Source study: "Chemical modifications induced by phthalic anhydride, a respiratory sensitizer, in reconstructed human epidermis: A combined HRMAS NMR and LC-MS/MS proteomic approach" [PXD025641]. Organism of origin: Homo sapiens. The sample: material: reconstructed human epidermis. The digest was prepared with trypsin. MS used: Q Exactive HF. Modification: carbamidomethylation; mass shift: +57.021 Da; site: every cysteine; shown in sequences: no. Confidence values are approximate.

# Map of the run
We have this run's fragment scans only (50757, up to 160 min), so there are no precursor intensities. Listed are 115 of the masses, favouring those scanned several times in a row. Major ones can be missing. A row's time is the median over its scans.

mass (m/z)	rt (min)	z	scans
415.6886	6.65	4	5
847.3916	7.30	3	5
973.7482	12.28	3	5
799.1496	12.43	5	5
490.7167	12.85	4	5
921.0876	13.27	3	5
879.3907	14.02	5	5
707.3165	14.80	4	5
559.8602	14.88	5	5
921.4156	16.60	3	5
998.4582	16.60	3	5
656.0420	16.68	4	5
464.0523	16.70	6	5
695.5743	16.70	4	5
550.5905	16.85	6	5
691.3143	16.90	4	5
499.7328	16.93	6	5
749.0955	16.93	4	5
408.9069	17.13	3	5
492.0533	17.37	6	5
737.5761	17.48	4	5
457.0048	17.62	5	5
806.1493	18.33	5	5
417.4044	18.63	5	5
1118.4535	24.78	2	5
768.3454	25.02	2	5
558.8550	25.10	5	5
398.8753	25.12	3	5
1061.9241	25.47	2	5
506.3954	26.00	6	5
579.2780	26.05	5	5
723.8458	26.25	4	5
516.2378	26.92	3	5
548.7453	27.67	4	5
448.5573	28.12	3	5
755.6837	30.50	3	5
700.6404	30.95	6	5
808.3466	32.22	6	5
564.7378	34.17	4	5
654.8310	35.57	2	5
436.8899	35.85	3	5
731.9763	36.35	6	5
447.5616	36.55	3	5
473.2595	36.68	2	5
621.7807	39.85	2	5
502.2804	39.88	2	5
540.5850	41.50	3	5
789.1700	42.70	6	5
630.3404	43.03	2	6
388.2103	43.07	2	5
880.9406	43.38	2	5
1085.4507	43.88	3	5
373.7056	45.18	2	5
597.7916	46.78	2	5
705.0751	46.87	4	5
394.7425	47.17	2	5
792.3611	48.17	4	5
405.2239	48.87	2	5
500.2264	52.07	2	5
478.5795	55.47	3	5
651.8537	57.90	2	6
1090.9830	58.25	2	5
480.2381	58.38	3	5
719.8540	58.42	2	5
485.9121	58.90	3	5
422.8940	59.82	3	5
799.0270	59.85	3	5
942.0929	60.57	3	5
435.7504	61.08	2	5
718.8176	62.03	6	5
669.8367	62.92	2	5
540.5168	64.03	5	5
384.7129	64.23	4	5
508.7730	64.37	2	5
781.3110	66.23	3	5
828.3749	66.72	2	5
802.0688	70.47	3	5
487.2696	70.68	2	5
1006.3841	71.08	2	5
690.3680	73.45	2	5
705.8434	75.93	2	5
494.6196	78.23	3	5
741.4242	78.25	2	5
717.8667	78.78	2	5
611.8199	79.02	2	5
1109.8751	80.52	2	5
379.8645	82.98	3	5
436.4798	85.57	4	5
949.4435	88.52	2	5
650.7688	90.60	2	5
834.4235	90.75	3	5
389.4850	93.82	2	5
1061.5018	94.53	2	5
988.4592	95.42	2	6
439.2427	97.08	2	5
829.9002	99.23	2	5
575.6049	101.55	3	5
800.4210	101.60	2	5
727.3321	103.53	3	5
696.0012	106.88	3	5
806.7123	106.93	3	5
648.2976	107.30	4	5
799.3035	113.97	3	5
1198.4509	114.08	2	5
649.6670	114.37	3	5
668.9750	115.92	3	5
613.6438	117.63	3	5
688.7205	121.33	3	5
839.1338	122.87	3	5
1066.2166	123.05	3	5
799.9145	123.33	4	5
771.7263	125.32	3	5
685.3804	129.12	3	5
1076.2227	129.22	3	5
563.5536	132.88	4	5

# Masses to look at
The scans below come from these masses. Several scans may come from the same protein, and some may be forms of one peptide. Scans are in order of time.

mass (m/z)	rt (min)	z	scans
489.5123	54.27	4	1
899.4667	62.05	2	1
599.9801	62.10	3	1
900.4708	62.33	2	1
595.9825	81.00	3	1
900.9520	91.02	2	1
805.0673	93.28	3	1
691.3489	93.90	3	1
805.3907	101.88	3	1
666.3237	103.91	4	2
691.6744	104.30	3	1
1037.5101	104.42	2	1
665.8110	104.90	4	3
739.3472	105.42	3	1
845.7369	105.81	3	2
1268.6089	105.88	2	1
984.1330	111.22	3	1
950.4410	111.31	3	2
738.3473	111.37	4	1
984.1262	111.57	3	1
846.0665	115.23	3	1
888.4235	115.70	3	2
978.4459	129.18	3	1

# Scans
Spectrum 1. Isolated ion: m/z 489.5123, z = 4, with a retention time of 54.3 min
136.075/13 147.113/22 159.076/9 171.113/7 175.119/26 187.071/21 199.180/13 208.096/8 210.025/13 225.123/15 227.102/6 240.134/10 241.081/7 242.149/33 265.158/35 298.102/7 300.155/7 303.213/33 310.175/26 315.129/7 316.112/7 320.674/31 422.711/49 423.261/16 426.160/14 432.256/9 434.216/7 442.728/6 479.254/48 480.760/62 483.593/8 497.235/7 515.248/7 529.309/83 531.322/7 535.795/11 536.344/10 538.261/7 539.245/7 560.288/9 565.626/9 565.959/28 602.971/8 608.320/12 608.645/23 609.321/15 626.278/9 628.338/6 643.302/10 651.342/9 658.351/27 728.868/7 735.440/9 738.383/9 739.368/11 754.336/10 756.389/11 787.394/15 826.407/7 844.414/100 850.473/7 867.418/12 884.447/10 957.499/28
Fragment assignments: 175.119 = y1; 303.213 = y2; 432.256 = y3; 529.309 = y4; 265.158 = y4 2+; 658.351 = y5; 787.394 = y6; 844.414 = y7; 422.711 = y7 2+; 957.499 = y8; 479.254 = y8 2+; 535.795 = y9 2+; 728.868 = y12 2+; 242.149 = b2; 756.389 = b6; 884.447 = b7; 442.728 = b7 2+; 826.407 = b14 2+; 320.674 = y5-H2O 2+; 225.123 = b2-NH3; 738.383 = b6-H2O; 739.368 = b6-NH3; 867.418 = b7-NH3; 434.216 = b7-NH3 2+; 159.076 = GE-CO internal; 171.113 = LG internal; 187.071 = GE internal; 227.102 = EP internal; 298.102 = GEE-H2O internal; 300.155 = LGE internal; 316.112 = GEE internal; 515.248 = QKEE internal
Plausible peptides:
1. LQQKEEQLLGEEPEKR via the M+1 peak	0.99
From: Trichohyalin (TCHH, Q07283)

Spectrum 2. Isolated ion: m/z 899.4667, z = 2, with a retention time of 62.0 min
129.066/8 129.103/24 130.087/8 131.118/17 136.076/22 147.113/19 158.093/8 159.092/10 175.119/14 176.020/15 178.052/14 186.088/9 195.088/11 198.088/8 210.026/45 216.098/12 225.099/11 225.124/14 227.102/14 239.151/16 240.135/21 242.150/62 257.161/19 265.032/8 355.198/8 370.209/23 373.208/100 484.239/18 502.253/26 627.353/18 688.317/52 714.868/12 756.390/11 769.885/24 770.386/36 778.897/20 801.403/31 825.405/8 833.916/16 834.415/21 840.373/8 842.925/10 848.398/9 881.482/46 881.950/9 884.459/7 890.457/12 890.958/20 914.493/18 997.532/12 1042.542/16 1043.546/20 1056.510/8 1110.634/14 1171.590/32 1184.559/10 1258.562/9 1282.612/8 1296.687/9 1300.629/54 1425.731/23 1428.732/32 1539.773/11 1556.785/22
Fragment assignments: 147.113 = y1; 373.208 = y3; 502.253 = y4; 688.317 = y6; 801.403 = y7; 914.493 = y8; 1042.542 = y9; 1171.590 = y10; 1300.629 = y11; 1428.732 = y12; 714.868 = y12 2+; 1556.785 = y13; 778.897 = y13 2+; 842.925 = y14 2+; 242.150 = b2; 370.209 = b3; 627.353 = b5; 756.390 = b6; 884.459 = b7; 997.532 = b8; 1110.634 = b9; 1296.687 = b11; 1425.731 = b12; 129.103 = y1-H2O; 130.087 = y1-NH3; 355.198 = y3-H2O; 484.239 = y4-H2O; 1282.612 = y11-H2O; 1539.773 = y13-NH3; 769.885 = y13-H2O 2+; 770.386 = y13-NH3 2+; 833.916 = y14-H2O 2+; 834.415 = y14-NH3 2+; 225.124 = b2-NH3; 890.457 = precursor-H2O 2+; 890.958 = precursor-NH3 2+; 227.102 = EP internal; 257.161 = QK internal; 1043.546 = y9 M+1
Plausible peptides:
1. LQQKEEQLLGEEPEK	0.99
From: Trichohyalin (TCHH, Q07283)

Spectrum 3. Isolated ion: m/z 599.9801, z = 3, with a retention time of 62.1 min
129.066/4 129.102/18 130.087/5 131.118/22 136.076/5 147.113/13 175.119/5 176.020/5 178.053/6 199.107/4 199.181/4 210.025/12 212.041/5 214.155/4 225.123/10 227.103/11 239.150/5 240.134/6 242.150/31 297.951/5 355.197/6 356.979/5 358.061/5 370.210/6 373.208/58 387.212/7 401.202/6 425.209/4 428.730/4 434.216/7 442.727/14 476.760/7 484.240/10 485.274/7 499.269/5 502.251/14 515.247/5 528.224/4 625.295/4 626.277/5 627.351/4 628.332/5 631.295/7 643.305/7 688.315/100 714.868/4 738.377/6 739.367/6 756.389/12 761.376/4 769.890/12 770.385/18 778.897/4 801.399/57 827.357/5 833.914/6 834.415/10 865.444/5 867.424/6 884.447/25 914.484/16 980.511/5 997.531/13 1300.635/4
The same neutral mass as scan 2, at another charge and at about the same time. Recurring here: that scan's y3, y4, y6, y7, y8, y11, y12 2+ and y13 2+.
Fragment assignments: 147.113 = y1; 373.208 = y3; 502.251 = y4; 631.295 = y5; 688.315 = y6; 801.399 = y7; 401.202 = y7 2+; 914.484 = y8; 1300.635 = y11; 714.868 = y12 2+; 778.897 = y13 2+; 242.150 = b2; 370.210 = b3; 627.351 = b5; 756.389 = b6; 884.447 = b7; 442.727 = b7 2+; 997.531 = b8; 499.269 = b8 2+; 129.102 = y1-H2O; 130.087 = y1-NH3; 355.197 = y3-H2O; 484.240 = y4-H2O; 769.890 = y13-H2O 2+; 770.385 = y13-NH3 2+; 833.914 = y14-H2O 2+; 834.415 = y14-NH3 2+; 225.123 = b2-NH3; 738.377 = b6-H2O; 739.367 = b6-NH3; 867.424 = b7-NH3; 434.216 = b7-NH3 2+; 980.511 = b8-NH3; 214.155 = a2; 199.107 = EP-CO internal; 227.103 = EP internal; 515.247 = QKEE internal
Plausible peptides:
1. LQQKEEQLLGEEPEK	0.99
From: Trichohyalin (TCHH, Q07283)

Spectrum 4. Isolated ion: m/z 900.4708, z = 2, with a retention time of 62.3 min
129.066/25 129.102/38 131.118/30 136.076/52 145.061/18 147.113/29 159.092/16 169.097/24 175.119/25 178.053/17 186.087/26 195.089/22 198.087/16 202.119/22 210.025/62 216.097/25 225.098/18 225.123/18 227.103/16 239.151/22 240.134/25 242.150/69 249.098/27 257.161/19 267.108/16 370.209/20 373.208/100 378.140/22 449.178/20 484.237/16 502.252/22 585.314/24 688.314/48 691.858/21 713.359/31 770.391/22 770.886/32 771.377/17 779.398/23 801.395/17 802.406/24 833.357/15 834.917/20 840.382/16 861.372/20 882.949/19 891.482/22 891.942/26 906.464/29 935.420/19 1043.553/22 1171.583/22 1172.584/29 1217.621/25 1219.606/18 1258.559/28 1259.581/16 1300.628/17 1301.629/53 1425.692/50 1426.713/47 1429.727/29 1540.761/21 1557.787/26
Fragment assignments: 147.113 = y1; 373.208 = y3; 502.252 = y4; 688.314 = y6; 801.395 = y7; 1171.583 = y10; 1300.628 = y11; 242.150 = b2; 370.209 = b3; 713.359 = b12 2+; 129.102 = y1-H2O; 484.237 = y4-H2O; 225.123 = b2-NH3; 802.406 = y7 M+1; 1172.584 = y10 M+1; 1301.629 = y11 M+1
Plausible peptides:
1. LQQKEEQLLGEEPEK via the M+2 peak	0.75
2. LQQKEEQ(deam)LLGEEPEK via the M+1 peak	0.20
The extra dalton could be deamidation or an isotope peak.
From: Trichohyalin (TCHH, Q07283)

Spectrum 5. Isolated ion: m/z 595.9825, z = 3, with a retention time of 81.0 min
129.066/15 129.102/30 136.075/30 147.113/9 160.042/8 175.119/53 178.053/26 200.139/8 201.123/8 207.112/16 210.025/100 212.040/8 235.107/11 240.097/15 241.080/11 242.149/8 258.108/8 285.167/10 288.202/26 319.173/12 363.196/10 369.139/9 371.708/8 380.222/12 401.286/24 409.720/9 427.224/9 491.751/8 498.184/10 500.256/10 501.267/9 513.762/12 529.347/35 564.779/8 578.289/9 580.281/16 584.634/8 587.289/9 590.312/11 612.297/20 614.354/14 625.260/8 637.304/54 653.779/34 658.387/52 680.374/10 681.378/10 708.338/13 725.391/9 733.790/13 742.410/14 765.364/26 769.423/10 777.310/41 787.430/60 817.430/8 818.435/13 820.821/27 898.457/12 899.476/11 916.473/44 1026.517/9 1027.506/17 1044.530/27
Fragment assignments: 175.119 = y1; 288.202 = y2; 401.286 = y3; 529.347 = y4; 658.387 = y5; 787.430 = y6; 916.473 = y7; 1044.530 = y8; 129.102 = b2 2+; 501.267 = b4; 614.354 = b5; 742.410 = b6; 371.708 = b6 2+; 500.256 = b8 2+; 564.779 = b9 2+; 769.423 = y6-H2O; 898.457 = y7-H2O; 1026.517 = y8-H2O; 1027.506 = y8-NH3; 513.762 = y8-H2O 2+; 578.289 = y9-NH3 2+; 363.196 = b6-NH3 2+; 427.224 = b7-NH3 2+; 590.312 = precursor-NH3 3+; 240.097 = QE-H2O internal; 242.149 = LQ internal; 258.108 = QE internal
Plausible peptides:
1. KKDELQQEEEQLLR	0.99
From: Trichohyalin (TCHH, Q07283)

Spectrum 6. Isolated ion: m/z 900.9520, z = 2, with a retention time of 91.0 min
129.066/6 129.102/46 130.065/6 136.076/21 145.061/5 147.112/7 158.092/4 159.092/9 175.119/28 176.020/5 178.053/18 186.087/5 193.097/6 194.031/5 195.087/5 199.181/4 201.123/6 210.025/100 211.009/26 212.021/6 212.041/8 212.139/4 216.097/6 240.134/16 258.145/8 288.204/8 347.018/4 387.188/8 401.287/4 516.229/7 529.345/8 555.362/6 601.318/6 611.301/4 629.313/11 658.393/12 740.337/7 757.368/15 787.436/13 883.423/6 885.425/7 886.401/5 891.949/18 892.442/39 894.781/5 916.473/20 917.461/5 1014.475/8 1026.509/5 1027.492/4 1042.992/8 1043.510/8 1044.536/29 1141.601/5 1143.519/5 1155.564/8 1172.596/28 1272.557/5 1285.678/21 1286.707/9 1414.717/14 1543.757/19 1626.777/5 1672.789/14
Fragment assignments: 175.119 = y1; 288.204 = y2; 401.287 = y3; 529.345 = y4; 658.393 = y5; 787.436 = y6; 916.473 = y7; 1044.536 = y8; 1172.596 = y9; 1285.678 = y10; 1414.717 = y11; 1543.757 = y12; 1672.789 = y13; 258.145 = b2; 387.188 = b3; 516.229 = b4; 629.313 = b5; 757.368 = b6; 885.425 = b7; 1014.475 = b8; 1143.519 = b9; 1272.557 = b10; 1626.777 = b13; 158.092 = y1-NH3; 1026.509 = y8-H2O; 1027.492 = y8-NH3; 1155.564 = y9-NH3; 240.134 = b2-H2O; 611.301 = b5-H2O; 740.337 = b6-NH3; 601.318 = a5; 891.949 = precursor-H2O 2+; 892.442 = precursor-NH3 2+
Plausible peptides:
1. KEEELQQEEEQLLR	0.99
From: Trichohyalin (TCHH, Q07283)

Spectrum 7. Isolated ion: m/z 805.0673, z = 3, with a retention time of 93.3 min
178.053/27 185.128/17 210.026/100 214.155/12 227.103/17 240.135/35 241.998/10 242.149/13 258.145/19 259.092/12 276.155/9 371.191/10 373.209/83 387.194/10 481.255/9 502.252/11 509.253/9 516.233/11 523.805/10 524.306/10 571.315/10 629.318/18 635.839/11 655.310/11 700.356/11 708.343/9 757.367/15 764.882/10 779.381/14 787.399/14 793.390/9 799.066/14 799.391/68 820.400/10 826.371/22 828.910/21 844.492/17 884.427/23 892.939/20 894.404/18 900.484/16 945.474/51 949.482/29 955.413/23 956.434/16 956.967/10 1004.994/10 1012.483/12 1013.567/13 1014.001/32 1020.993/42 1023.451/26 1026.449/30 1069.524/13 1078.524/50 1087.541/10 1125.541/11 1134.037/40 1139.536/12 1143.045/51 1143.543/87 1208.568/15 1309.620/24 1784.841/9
Against scan 6, this peptide measures about 612.29 Da heavier. Shared peaks include scan 6's b2, b3, b4, b5 and b6. Moved by the same mass: scan 6's y1 to 787.399 (y6 here), y2 to 900.484 (y7 here), y3 to 1013.567 (y8 here).
Fragment assignments: 276.155 = y2; 373.209 = y3; 502.252 = y4; 787.399 = y6; 900.484 = y7; 1013.567 = y8; 571.315 = y9 2+; 635.839 = y10 2+; 700.356 = y11 2+; 764.882 = y12 2+; 828.910 = y13 2+; 892.939 = y14 2+; 949.482 = y15 2+; 1014.001 = y16 2+; 1078.524 = y17 2+; 1143.045 = y18 2+; 258.145 = b2; 387.194 = b3; 516.233 = b4; 629.318 = b5; 757.367 = b6; 1020.993 = b16 2+; 1069.524 = b17 2+; 1134.037 = b18 2+; 820.400 = y13-NH3 2+; 884.427 = y14-NH3 2+; 1004.994 = y16-H2O 2+; 240.135 = b2-H2O; 1012.483 = b16-NH3 2+; 1125.541 = b18-NH3 2+; 799.066 = precursor-H2O 3+; 799.391 = precursor-NH3 3+; 214.155 = LQ-CO internal; 227.103 = EP internal; 242.149 = LQ internal; 259.092 = EE internal; 371.191 = ELQ internal; 1143.543 = y18 2+ M+1
Plausible peptides:
1. KEEELQQEEEQLLREEPEK	0.90
From: Trichohyalin (TCHH, Q07283)

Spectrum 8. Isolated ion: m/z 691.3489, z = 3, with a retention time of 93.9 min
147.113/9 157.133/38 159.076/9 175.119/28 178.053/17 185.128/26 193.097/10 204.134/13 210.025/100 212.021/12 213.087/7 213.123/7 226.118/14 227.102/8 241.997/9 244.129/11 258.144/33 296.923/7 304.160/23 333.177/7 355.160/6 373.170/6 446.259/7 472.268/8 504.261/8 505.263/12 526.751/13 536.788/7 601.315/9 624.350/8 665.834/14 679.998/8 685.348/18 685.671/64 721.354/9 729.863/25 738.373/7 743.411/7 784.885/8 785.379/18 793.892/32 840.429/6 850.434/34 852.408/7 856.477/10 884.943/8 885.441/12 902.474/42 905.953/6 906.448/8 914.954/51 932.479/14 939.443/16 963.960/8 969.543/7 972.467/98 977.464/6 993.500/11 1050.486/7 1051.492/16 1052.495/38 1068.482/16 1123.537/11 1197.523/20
Fragment assignments: 175.119 = y1; 304.160 = y2; 472.268 = y7 2+; 536.788 = y8 2+; 601.315 = y9 2+; 665.834 = y10 2+; 729.863 = y11 2+; 793.892 = y12 2+; 850.434 = y13 2+; 914.954 = y14 2+; 972.467 = y15 2+; 244.129 = b2; 373.170 = b3; 884.943 = b14 2+; 721.354 = y11-NH3 2+; 784.885 = y12-H2O 2+; 785.379 = y12-NH3 2+; 905.953 = y14-H2O 2+; 906.448 = y14-NH3 2+; 963.960 = y15-NH3 2+; 226.118 = b2-H2O; 227.102 = b2-NH3; 355.160 = b3-H2O; 685.348 = precursor-H2O 3+; 685.671 = precursor-NH3 3+; 885.441 = b14 2+ M+1
Plausible peptides:
1. KDELQQEEEQLLREER	0.99
From: Trichohyalin (TCHH, Q07283)

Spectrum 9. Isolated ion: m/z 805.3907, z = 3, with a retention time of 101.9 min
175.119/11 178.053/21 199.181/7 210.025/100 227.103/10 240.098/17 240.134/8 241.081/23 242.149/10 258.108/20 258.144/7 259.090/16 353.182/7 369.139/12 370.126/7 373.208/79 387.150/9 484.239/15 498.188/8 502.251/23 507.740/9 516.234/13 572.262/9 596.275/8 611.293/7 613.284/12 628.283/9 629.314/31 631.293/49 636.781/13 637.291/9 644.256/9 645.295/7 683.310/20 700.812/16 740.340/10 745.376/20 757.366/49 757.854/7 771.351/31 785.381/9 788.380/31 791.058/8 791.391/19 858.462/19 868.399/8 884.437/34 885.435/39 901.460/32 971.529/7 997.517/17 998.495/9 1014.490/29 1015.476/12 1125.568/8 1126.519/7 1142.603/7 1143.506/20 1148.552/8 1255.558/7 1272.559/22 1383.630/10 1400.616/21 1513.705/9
Against scan 7, the neutral mass is about 0.97 Da heavier. Shared peaks include scan 7's b2, b4, b5, b6, y3 and y4. Moved by the same mass: that scan's y6 to 788.380, y7 to 901.460.
Fragment assignments: 373.208 = y3; 502.251 = y4; 631.293 = y5; 788.380 = y6; 901.460 = y7; 1142.603 = y9; 258.144 = b2; 516.234 = b4; 629.314 = b5; 757.366 = b6; 885.435 = b7; 507.740 = b8 2+; 1143.506 = b9; 572.262 = b9 2+; 1272.559 = b10; 636.781 = b10 2+; 1400.616 = b11; 700.812 = b11 2+; 1513.705 = b12; 484.239 = y4-H2O; 613.284 = y5-H2O; 771.351 = y6-NH3; 884.437 = y7-NH3; 997.517 = y8-NH3; 1125.568 = y9-NH3; 240.134 = b2-H2O; 740.340 = b6-NH3; 868.399 = b7-NH3; 227.103 = EP internal; 240.098 = QE-H2O internal; 241.081 = EE-H2O internal; 242.149 = LQ internal; 258.108 = QE internal; 259.090 = EE internal; 369.139 = QEE-H2O internal; 387.150 = QEE internal
Plausible peptides:
1. KEEELQQEEEQLLR(cit)EEPEK	0.90
From: Trichohyalin (TCHH, Q07283)

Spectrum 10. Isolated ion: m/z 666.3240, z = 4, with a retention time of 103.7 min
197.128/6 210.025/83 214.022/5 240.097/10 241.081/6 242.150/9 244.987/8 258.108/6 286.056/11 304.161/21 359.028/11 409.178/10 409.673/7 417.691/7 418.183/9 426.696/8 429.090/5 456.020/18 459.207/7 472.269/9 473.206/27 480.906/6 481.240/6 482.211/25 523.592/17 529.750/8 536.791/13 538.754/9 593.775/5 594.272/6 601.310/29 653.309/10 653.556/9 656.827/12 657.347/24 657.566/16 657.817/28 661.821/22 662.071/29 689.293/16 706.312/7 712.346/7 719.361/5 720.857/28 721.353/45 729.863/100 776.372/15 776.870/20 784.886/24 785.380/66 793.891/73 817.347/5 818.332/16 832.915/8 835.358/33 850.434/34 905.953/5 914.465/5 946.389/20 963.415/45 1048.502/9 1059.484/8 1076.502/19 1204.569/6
Fragment assignments: 304.161 = y2; 472.269 = y7 2+; 536.791 = y8 2+; 601.310 = y9 2+; 729.863 = y11 2+; 793.891 = y12 2+; 850.434 = y13 2+; 914.465 = y14 2+; 706.312 = b5; 835.358 = b6; 418.183 = b6 2+; 963.415 = b7; 482.211 = b7 2+; 1076.502 = b8; 538.754 = b8 2+; 1204.569 = b9; 656.827 = y10-H2O 2+; 720.857 = y11-H2O 2+; 721.353 = y11-NH3 2+; 784.886 = y12-H2O 2+; 785.380 = y12-NH3 2+; 905.953 = y14-NH3 2+; 689.293 = b5-NH3; 817.347 = b6-H2O; 818.332 = b6-NH3; 409.178 = b6-H2O 2+; 409.673 = b6-NH3 2+; 946.389 = b7-NH3; 473.206 = b7-H2O 2+; 529.750 = b8-H2O 2+; 593.775 = b9-H2O 2+; 594.272 = b9-NH3 2+; 1048.502 = a8; 661.821 = precursor-H2O 4+; 662.071 = precursor-NH3 4+; 240.097 = EQ-H2O internal; 242.150 = QL internal; 258.108 = EQ internal
Plausible peptides:
1. QYREEEQLQQEEEQLLREER	0.90
From: Trichohyalin (TCHH, Q07283)

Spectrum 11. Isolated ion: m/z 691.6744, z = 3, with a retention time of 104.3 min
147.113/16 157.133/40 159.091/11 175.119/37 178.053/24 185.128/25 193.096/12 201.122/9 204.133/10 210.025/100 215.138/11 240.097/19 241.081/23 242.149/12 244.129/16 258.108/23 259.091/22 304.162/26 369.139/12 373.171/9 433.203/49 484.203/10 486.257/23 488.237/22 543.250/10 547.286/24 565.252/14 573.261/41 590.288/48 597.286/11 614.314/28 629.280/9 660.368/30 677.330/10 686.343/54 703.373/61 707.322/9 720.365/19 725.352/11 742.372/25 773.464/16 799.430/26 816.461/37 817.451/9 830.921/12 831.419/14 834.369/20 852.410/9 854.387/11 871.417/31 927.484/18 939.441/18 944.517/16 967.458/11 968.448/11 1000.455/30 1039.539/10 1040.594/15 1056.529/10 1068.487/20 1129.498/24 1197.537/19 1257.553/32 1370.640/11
Compared with scan 8, the neutral mass is about 0.98 Da heavier. Recurring here: that scan's b2, b3, y1 and y2.
Fragment assignments: 175.119 = y1; 304.162 = y2; 433.203 = y3; 590.288 = y4; 703.373 = y5; 816.461 = y6; 944.517 = y7; 244.129 = b2; 373.171 = b3; 486.257 = b4; 614.314 = b5; 742.372 = b6; 871.417 = b7; 1000.455 = b8; 1129.498 = b9; 565.252 = b9 2+; 1257.553 = b10; 629.280 = b10 2+; 1370.640 = b11; 573.261 = y4-NH3; 686.343 = y5-NH3; 799.430 = y6-NH3; 927.484 = y7-NH3; 1056.529 = y8-NH3; 597.286 = b5-NH3; 725.352 = b6-NH3; 854.387 = b7-NH3; 240.097 = QE-H2O internal; 241.081 = EE-H2O internal; 242.149 = LQ internal; 258.108 = QE internal; 259.091 = EE internal
Plausible peptides:
1. KDELQQEEEQLLR(cit)EER	0.90
From: Trichohyalin (TCHH, Q07283)

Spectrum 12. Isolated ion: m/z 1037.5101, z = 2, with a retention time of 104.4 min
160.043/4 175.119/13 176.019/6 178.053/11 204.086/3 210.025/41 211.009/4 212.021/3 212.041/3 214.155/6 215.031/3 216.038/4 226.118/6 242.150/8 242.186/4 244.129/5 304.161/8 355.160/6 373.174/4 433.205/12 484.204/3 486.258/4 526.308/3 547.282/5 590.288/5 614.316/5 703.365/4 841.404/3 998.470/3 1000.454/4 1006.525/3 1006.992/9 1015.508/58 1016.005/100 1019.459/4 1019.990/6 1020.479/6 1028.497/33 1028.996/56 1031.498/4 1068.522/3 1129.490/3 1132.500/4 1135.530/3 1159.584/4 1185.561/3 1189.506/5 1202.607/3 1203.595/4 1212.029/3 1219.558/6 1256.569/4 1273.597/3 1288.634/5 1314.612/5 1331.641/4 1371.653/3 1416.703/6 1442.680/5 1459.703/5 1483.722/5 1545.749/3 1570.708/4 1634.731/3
Fragment assignments: 175.119 = y1; 304.161 = y2; 433.205 = y3; 1202.607 = y9; 1331.641 = y10; 1459.703 = y11; 244.129 = b2; 373.174 = b3; 486.258 = b4; 614.316 = b5; 1000.454 = b8; 1129.490 = b9; 1185.561 = y9-NH3; 1314.612 = y10-NH3; 1442.680 = y11-NH3; 1570.708 = y12-NH3; 226.118 = b2-H2O; 355.160 = b3-H2O; 1028.497 = precursor-NH3 2+; 1028.996 = precursor-NH3 2+ M+1
Plausible peptides:
1. KDELQQEEEQ(deam)LLREER via the M+1 peak	0.90
From: Trichohyalin (TCHH, Q07283)

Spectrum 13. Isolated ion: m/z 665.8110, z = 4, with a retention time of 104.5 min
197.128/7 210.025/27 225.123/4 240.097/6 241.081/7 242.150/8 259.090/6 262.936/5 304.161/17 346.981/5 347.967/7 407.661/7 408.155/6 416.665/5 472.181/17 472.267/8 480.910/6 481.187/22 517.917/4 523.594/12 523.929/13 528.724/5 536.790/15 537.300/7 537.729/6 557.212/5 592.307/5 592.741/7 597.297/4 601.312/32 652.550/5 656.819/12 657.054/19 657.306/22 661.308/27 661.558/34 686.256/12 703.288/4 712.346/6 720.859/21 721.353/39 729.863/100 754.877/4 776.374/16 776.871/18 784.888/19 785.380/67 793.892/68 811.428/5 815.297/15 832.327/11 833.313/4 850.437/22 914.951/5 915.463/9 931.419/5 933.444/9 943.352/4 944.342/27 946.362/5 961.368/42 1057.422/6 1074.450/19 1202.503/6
Fragment assignments: 304.161 = y2; 472.267 = y7 2+; 536.790 = y8 2+; 601.312 = y9 2+; 729.863 = y11 2+; 793.892 = y12 2+; 850.437 = y13 2+; 914.951 = y14 2+; 703.288 = b5; 832.327 = b6; 416.665 = b6 2+; 961.368 = b7; 481.187 = b7 2+; 1074.450 = b8; 537.729 = b8 2+; 1202.503 = b9; 592.307 = y9-H2O 2+; 720.859 = y11-H2O 2+; 721.353 = y11-NH3 2+; 784.888 = y12-H2O 2+; 785.380 = y12-NH3 2+; 557.212 = b4-NH3; 686.256 = b5-NH3; 815.297 = b6-NH3; 407.661 = b6-H2O 2+; 408.155 = b6-NH3 2+; 943.352 = b7-H2O; 944.342 = b7-NH3; 472.181 = b7-H2O 2+; 1057.422 = b8-NH3; 528.724 = b8-H2O 2+; 661.308 = precursor-H2O 4+; 661.558 = precursor-NH3 4+; 241.081 = EE-H2O internal; 242.150 = LQ internal; 259.090 = EE internal
Plausible peptides:
1. QCREEEELQQEEEQLLREER	0.90
From: Trichohyalin (TCHH, Q07283)

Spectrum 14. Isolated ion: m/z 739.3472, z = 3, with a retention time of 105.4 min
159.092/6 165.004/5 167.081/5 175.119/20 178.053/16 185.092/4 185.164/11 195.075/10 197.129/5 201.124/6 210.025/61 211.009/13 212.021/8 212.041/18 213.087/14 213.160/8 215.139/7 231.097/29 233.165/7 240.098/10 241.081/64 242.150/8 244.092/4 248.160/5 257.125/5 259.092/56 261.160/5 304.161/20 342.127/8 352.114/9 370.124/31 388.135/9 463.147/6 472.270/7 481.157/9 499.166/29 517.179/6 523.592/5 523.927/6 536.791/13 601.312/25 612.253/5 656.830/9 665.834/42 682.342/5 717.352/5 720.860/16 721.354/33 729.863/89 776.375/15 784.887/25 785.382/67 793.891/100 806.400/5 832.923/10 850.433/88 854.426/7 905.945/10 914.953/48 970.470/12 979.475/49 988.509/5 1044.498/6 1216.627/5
Relative to scan 13, the neutral mass is about 444.20 Da lighter. Shared peaks include scan 13's y2, y7 2+, y8 2+, y9 2+, y11 2+, y12 2+, y13 2+ and y14 2+. Moved by the same mass: scan 13's b5 to 259.092 (b2 here), b6 to 388.135 (b3 here), b7 to 517.179 (b4 here).
Fragment assignments: 175.119 = y1; 304.161 = y2; 472.270 = y7 2+; 536.791 = y8 2+; 601.312 = y9 2+; 665.834 = y10 2+; 729.863 = y11 2+; 793.891 = y12 2+; 850.433 = y13 2+; 914.953 = y14 2+; 979.475 = y15 2+; 259.092 = b2; 388.135 = b3; 517.179 = b4; 656.830 = y10-H2O 2+; 720.860 = y11-H2O 2+; 721.354 = y11-NH3 2+; 784.887 = y12-H2O 2+; 785.382 = y12-NH3 2+; 905.945 = y14-H2O 2+; 970.470 = y15-H2O 2+; 241.081 = b2-H2O; 370.124 = b3-H2O; 499.166 = b4-H2O; 612.253 = b5-H2O; 231.097 = a2; 242.150 = LQ internal; 257.125 = QQ internal
Plausible peptides:
1. EEEELQQEEEQLLREER	0.99
From: Trichohyalin (TCHH, Q07283)

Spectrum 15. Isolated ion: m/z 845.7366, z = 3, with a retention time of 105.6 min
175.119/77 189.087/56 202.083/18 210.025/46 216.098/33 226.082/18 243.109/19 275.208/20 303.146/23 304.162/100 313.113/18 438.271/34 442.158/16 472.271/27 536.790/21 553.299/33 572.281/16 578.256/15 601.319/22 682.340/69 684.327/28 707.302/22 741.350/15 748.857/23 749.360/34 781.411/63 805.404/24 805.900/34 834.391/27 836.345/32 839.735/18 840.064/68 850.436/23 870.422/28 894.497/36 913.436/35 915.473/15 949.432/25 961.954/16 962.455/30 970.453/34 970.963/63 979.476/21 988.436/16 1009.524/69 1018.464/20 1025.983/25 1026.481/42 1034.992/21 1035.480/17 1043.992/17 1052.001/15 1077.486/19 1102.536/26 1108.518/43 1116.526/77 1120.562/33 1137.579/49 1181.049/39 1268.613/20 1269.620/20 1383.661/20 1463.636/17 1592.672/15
Compared with scan 14, this peptide measures about 319.17 Da heavier. Recurring here: that scan's y1, y2, y7 2+, y8 2+, y9 2+, y13 2+ and y15 2+. Shifted by that mass: scan 14's b2 to 578.256 (b4 here), b3 to 707.302 (b5 here), b4 to 836.345 (b6 here).
Fragment assignments: 175.119 = y1; 304.162 = y2; 472.271 = y7 2+; 536.790 = y8 2+; 601.319 = y9 2+; 850.436 = y13 2+; 979.476 = y15 2+; 1043.992 = y16 2+; 1108.518 = y17 2+; 578.256 = b4; 707.302 = b5; 836.345 = b6; 949.432 = b7; 1077.486 = b8; 1463.636 = b11; 1592.672 = b12; 1052.001 = b16 2+; 1116.526 = b17 2+; 1181.049 = b18 2+; 572.281 = y4-NH3; 970.963 = y15-NH3 2+; 1034.992 = y16-H2O 2+; 1035.480 = y16-NH3 2+; 303.146 = b2-NH3; 839.735 = precursor-H2O 3+; 840.064 = precursor-NH3 3+
Plausible peptides:
1. YREEEELQQEEEQLLREER	0.99
From: Trichohyalin (TCHH, Q07283)

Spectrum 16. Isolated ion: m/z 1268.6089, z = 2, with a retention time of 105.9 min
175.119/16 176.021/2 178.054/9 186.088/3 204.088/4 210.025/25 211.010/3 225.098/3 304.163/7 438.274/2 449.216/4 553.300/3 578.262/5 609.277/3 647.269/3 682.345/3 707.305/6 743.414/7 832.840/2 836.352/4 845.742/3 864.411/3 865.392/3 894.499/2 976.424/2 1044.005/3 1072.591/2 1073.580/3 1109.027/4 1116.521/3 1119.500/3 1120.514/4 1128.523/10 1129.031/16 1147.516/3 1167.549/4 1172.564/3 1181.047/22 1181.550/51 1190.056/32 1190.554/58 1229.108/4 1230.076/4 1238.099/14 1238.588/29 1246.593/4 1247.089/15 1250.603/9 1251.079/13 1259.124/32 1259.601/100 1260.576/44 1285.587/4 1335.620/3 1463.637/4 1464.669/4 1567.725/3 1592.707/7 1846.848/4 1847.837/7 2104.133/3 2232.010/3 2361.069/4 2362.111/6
Fragment assignments: 175.119 = y1; 304.163 = y2; 1072.591 = y8; 1044.005 = y16 2+; 449.216 = b3; 578.262 = b4; 707.305 = b5; 836.352 = b6; 1463.637 = b11; 1592.707 = b12; 2232.010 = b17; 1116.521 = b17 2+; 2361.069 = b18; 1181.047 = b18 2+; 1259.124 = precursor-H2O 2+; 1259.601 = precursor-NH3 2+; 1181.550 = b18 2+ M+1
Plausible peptides:
1. YREEEELQQEEEQLLREER via the M+1 peak	0.75
From: Trichohyalin (TCHH, Q07283), if the peptide is right

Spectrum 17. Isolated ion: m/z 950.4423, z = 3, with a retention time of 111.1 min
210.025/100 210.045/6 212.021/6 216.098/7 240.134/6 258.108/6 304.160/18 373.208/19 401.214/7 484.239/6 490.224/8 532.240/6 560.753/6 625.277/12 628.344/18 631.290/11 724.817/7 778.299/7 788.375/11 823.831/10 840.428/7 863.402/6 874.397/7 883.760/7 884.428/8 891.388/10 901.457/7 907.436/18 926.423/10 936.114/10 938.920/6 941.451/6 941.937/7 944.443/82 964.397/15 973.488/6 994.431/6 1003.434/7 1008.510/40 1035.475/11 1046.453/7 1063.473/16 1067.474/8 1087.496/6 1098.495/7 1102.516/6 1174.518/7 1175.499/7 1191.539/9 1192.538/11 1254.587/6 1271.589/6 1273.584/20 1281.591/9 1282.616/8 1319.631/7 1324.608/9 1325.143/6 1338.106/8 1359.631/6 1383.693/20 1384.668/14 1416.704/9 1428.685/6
Fragment assignments: 304.160 = y2; 490.224 = y4; 973.488 = y8; 1102.516 = y9; 1359.631 = y11; 560.753 = b8 2+; 625.277 = b9 2+; 874.397 = b13 2+; 938.920 = b14 2+; 1003.434 = b15 2+; 1067.474 = b16 2+; 1273.584 = b20 2+; 1338.106 = b21 2+; 994.431 = b15-H2O 2+; 944.443 = precursor-H2O 3+
Plausible peptides:
1. ERQYREEEELQQEEEQLLGEER	0.99
From: Trichohyalin (TCHH, Q07283)

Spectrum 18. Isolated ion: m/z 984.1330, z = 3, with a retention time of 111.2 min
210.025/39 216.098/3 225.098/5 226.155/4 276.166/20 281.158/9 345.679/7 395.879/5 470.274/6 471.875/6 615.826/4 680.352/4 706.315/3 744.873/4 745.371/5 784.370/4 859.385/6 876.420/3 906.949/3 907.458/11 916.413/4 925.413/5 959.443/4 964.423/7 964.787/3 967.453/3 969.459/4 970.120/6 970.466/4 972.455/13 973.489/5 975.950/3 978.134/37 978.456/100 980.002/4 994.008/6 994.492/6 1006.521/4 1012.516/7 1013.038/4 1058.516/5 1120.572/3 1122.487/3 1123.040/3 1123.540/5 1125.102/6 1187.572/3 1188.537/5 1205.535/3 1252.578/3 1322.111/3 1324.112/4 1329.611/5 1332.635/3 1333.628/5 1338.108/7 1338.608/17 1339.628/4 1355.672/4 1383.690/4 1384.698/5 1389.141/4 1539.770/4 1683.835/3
Fragment assignments: 276.166 = y2; 281.158 = y4 2+; 345.679 = y5 2+; 876.420 = y7; 615.826 = y10 2+; 680.352 = y11 2+; 744.873 = y12 2+; 994.008 = y16 2+; 1058.516 = y17 2+; 1123.040 = y18 2+; 1187.572 = y19 2+; 706.315 = b5; 1205.535 = b9; 1333.628 = b10; 1338.108 = b21 2+; 859.385 = y7-NH3; 972.455 = y8-NH3; 1188.537 = b9-NH3; 1122.487 = b18-NH3 2+; 1329.611 = b21-NH3 2+; 978.134 = precursor-H2O 3+; 978.456 = precursor-NH3 3+; 745.371 = y12 2+ M+1; 1123.540 = y18 2+ M+1; 1338.608 = b21 2+ M+1
Plausible peptides:
1. QYREEEELQQEEEQLLGEERETR	0.90
From: Trichohyalin (TCHH, Q07283)

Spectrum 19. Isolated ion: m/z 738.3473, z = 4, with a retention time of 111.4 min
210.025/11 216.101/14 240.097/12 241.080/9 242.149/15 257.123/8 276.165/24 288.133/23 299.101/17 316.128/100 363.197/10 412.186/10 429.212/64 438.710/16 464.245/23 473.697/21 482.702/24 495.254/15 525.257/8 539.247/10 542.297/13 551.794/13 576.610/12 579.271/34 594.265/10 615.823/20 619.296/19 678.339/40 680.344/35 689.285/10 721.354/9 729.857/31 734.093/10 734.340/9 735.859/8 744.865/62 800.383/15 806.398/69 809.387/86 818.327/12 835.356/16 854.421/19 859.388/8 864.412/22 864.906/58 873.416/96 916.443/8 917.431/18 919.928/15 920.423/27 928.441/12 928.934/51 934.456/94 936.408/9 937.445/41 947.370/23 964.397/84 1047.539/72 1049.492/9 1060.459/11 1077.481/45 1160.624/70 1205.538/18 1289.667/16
The same neutral mass as scan 18, at another charge and at about the same time. Recurring here: that scan's b9, y2, y10 2+, y11 2+ and y12 2+.
Fragment assignments: 276.165 = y2; 438.710 = y7 2+; 495.254 = y8 2+; 551.794 = y9 2+; 615.823 = y10 2+; 680.344 = y11 2+; 744.865 = y12 2+; 809.387 = y13 2+; 873.416 = y14 2+; 937.445 = y15 2+; 835.356 = b6; 964.397 = b7; 482.702 = b7 2+; 1077.481 = b8; 539.247 = b8 2+; 1205.538 = b9; 859.388 = y7-NH3; 735.859 = y12-H2O 2+; 800.383 = y13-H2O 2+; 864.412 = y14-H2O 2+; 864.906 = y14-NH3 2+; 928.441 = y15-H2O 2+; 928.934 = y15-NH3 2+; 689.285 = b5-NH3; 818.327 = b6-NH3; 947.370 = b7-NH3; 473.697 = b7-H2O 2+; 1060.459 = b8-NH3; 594.265 = b9-H2O 2+; 936.408 = a7; 1049.492 = a8; 734.093 = precursor-NH3 4+; 242.149 = LQ internal; 257.123 = QQ internal; 734.340 = precursor-NH3 4+ M+1
Plausible peptides:
1. QYREEEELQQEEEQLLGEERETR	0.99
From: Trichohyalin (TCHH, Q07283)
Probably co-isolated: WELLQQVDTSTR (2+, m/z 738.38): 316.128 = b2; 363.197 = y3; 429.212 = b3; 464.245 = y4; 542.297 = b4; 579.271 = y5; 678.339 = y6; 806.398 = y7; 934.456 = y8; 1047.539 = y9; 1160.624 = y10; 1289.667 = y11

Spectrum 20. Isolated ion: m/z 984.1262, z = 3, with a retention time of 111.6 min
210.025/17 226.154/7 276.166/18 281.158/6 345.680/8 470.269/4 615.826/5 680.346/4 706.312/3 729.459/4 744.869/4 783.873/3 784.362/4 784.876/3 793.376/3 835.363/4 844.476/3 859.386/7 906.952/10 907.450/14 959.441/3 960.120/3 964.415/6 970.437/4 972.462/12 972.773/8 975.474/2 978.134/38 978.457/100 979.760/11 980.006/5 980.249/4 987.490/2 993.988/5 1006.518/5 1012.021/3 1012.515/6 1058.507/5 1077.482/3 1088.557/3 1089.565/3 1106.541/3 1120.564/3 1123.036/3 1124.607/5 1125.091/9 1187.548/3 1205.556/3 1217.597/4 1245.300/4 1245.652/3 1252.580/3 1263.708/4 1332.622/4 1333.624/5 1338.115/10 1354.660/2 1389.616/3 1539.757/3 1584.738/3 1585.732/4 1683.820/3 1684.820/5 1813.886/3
The same neutral mass as scan 19, in a different charge state and at about the same time. Recurring here: scan 19's b6, b7, b8, b9, y2, y10 2+, y11 2+ and y12 2+.
Fragment assignments: 276.166 = y2; 281.158 = y4 2+; 345.680 = y5 2+; 615.826 = y10 2+; 680.346 = y11 2+; 744.869 = y12 2+; 993.988 = y16 2+; 1058.507 = y17 2+; 1123.036 = y18 2+; 1187.548 = y19 2+; 706.312 = b5; 835.363 = b6; 964.415 = b7; 1077.482 = b8; 1205.556 = b9; 1333.624 = b10; 1338.115 = b21 2+; 859.386 = y7-NH3; 972.462 = y8-NH3; 978.134 = precursor-H2O 3+; 978.457 = precursor-NH3 3+
Plausible peptides:
1. QYREEEELQQEEEQLLGEERETR	0.99
From: Trichohyalin (TCHH, Q07283)

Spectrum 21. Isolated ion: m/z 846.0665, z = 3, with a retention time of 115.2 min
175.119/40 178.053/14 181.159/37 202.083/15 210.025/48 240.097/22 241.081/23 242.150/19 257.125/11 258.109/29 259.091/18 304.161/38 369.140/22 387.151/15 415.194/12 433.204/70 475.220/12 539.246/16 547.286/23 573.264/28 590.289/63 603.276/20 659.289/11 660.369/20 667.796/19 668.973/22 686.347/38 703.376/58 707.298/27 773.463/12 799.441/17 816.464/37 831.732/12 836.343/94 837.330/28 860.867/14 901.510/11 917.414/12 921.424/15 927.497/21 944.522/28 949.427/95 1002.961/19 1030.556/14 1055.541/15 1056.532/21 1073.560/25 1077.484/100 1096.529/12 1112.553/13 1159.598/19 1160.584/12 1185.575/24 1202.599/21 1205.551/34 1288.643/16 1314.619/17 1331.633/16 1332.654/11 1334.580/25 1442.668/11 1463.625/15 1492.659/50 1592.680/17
Relative to scan 15, the neutral mass is about 0.99 Da heavier. The peaks in common include that scan's b5, b6, b7, b8, b11, b12, y1 and y2.
Fragment assignments: 175.119 = y1; 304.161 = y2; 433.204 = y3; 590.289 = y4; 703.376 = y5; 816.464 = y6; 944.522 = y7; 1073.560 = y8; 1202.599 = y9; 1331.633 = y10; 707.298 = b5; 836.343 = b6; 949.427 = b7; 475.220 = b7 2+; 1077.484 = b8; 539.246 = b8 2+; 1205.551 = b9; 603.276 = b9 2+; 1334.580 = b10; 667.796 = b10 2+; 1463.625 = b11; 1592.680 = b12; 860.867 = b13 2+; 917.414 = b14 2+; 415.194 = y3-H2O; 573.264 = y4-NH3; 686.347 = y5-NH3; 799.441 = y6-NH3; 927.497 = y7-NH3; 1055.541 = y8-H2O; 1056.532 = y8-NH3; 1185.575 = y9-NH3; 1314.619 = y10-NH3; 1442.668 = y11-NH3; 659.289 = b10-NH3 2+; 240.097 = QE-H2O internal; 241.081 = EE-H2O internal; 242.150 = LQ internal; 257.125 = QQ internal; 258.109 = QE internal; 259.091 = EE internal; 369.140 = QEE-H2O internal; 387.151 = QEE internal
Plausible peptides:
1. YREEEELQQEEEQLLR(cit)EER	0.90
From: Trichohyalin (TCHH, Q07283)

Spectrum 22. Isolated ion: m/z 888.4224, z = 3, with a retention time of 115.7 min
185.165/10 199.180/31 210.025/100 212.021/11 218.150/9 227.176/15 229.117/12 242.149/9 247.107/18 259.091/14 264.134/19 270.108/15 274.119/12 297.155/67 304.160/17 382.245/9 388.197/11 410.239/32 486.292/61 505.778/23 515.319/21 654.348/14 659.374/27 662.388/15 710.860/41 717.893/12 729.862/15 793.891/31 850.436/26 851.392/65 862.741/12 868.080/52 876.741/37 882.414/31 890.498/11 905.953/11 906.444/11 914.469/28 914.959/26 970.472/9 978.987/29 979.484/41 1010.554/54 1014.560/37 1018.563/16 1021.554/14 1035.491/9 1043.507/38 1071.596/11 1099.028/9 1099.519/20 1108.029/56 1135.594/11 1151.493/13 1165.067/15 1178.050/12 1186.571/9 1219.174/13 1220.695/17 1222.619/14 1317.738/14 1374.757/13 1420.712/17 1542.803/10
Fragment assignments: 304.160 = y2; 729.862 = y11 2+; 793.891 = y12 2+; 850.436 = y13 2+; 914.469 = y14 2+; 978.987 = y15 2+; 1043.507 = y16 2+; 1108.029 = y17 2+; 1186.571 = y18 2+; 905.953 = y14-NH3 2+; 970.472 = y15-NH3 2+; 1099.028 = y17-H2O 2+; 1099.519 = y17-NH3 2+; 1178.050 = y18-NH3 2+; 274.119 = b2-H2O; 264.134 = a2; 882.414 = precursor-H2O 3+; 979.484 = y15 2+ M+1
Plausible peptides:
1. QYR(cit)EEEQLQQEEEQLLREER	0.40
From: Trichohyalin (TCHH, Q07283), if the peptide is right

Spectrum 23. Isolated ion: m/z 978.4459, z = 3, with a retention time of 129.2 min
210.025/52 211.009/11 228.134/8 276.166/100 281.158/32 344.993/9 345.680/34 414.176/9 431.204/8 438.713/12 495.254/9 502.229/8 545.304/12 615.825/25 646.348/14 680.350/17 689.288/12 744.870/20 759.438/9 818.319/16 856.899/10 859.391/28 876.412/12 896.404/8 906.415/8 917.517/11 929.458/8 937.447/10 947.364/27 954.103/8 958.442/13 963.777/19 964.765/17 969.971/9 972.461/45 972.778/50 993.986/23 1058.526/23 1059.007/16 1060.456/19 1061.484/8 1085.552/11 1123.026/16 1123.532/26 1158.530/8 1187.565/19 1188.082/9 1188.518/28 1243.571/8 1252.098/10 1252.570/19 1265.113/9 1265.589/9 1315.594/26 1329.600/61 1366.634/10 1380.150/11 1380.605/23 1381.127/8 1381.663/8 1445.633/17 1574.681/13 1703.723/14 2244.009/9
Against scan 20, this peptide measures about 17.04 Da lighter. The peaks in common include scan 20's y5 2+, y10 2+, y11 2+, y12 2+, y16 2+, y17 2+, y18 2+ and y19 2+. Moved by the same mass, divided by the ion's charge: that scan's b6 to 818.319, b7 to 947.364, b8 to 1060.456, b9 to 1188.518, b21 2+ to 1329.600.
Fragment assignments: 276.166 = y2; 281.158 = y4 2+; 345.680 = y5 2+; 876.412 = y7; 438.713 = y7 2+; 495.254 = y8 2+; 615.825 = y10 2+; 680.350 = y11 2+; 744.870 = y12 2+; 937.447 = y15 2+; 993.986 = y16 2+; 1058.526 = y17 2+; 1123.026 = y18 2+; 1187.565 = y19 2+; 1252.098 = y20 2+; 431.204 = b3; 689.288 = b5; 818.319 = b6; 947.364 = b7; 1060.456 = b8; 1188.518 = b9; 1445.633 = b11; 1574.681 = b12; 1703.723 = b13; 2244.009 = b18; 1329.600 = b21 2+; 859.391 = y7-NH3; 1085.552 = y9-NH3; 1243.571 = y20-NH3 2+; 414.176 = b3-NH3; 972.461 = precursor-H2O 3+; 972.778 = precursor-NH3 3+; 1123.532 = y18 2+ M+1
Plausible peptides:
1. (pyro)-QYREEEELQQEEEQLLGEERETR	0.90
From: Trichohyalin (TCHH, Q07283)

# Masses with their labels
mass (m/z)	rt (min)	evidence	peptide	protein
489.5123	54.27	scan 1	LQQKEEQLLGEEPEKR via the M+1 peak	TCHH
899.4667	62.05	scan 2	LQQKEEQLLGEEPEK	TCHH
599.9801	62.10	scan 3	LQQKEEQLLGEEPEK	TCHH
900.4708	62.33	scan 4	LQQKEEQLLGEEPEK via the M+2 peak (uncertain)	TCHH
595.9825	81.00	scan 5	KKDELQQEEEQLLR	TCHH
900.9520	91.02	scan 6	KEEELQQEEEQLLR	TCHH
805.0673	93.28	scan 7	KEEELQQEEEQLLREEPEK	TCHH
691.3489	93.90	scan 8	KDELQQEEEQLLREER	TCHH
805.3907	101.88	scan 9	KEEELQQEEEQLLR(cit)EEPEK	TCHH
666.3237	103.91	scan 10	QYREEEQLQQEEEQLLREER	TCHH
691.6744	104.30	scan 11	KDELQQEEEQLLR(cit)EER	TCHH
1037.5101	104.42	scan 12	KDELQQEEEQ(deam)LLREER via the M+1 peak	TCHH
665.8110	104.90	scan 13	QCREEEELQQEEEQLLREER	TCHH
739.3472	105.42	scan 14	EEEELQQEEEQLLREER	TCHH
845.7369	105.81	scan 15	YREEEELQQEEEQLLREER	TCHH
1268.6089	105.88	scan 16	YREEEELQQEEEQLLREER via the M+1 peak (uncertain)	TCHH, if the peptide is right
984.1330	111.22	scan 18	QYREEEELQQEEEQLLGEERETR	TCHH
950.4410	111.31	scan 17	ERQYREEEELQQEEEQLLGEER	TCHH
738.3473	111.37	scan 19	QYREEEELQQEEEQLLGEERETR	TCHH
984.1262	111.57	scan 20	QYREEEELQQEEEQLLGEERETR	TCHH
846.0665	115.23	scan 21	YREEEELQQEEEQLLR(cit)EER	TCHH
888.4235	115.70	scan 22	QYR(cit)EEEQLQQEEEQLLREER (only a guess)	TCHH, if the peptide is right
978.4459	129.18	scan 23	(pyro)-QYREEEELQQEEEQLLGEERETR	TCHH

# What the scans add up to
- Scans 1, 2, 3, 4, 5, 6, 7, 8, 9, 10, 11, 12, 13, 14, 15, 17, 18, 19, 20, 21 and 23: 12 peptides of Trichohyalin (TCHH, Q07283). These scans cover residues 929-948, 966-981, 990-1008, 1022-1038, 1047-1071, 1082-1100 and 1109-1128 of its 1943 residues. Scans 16 and 22 may belong here too.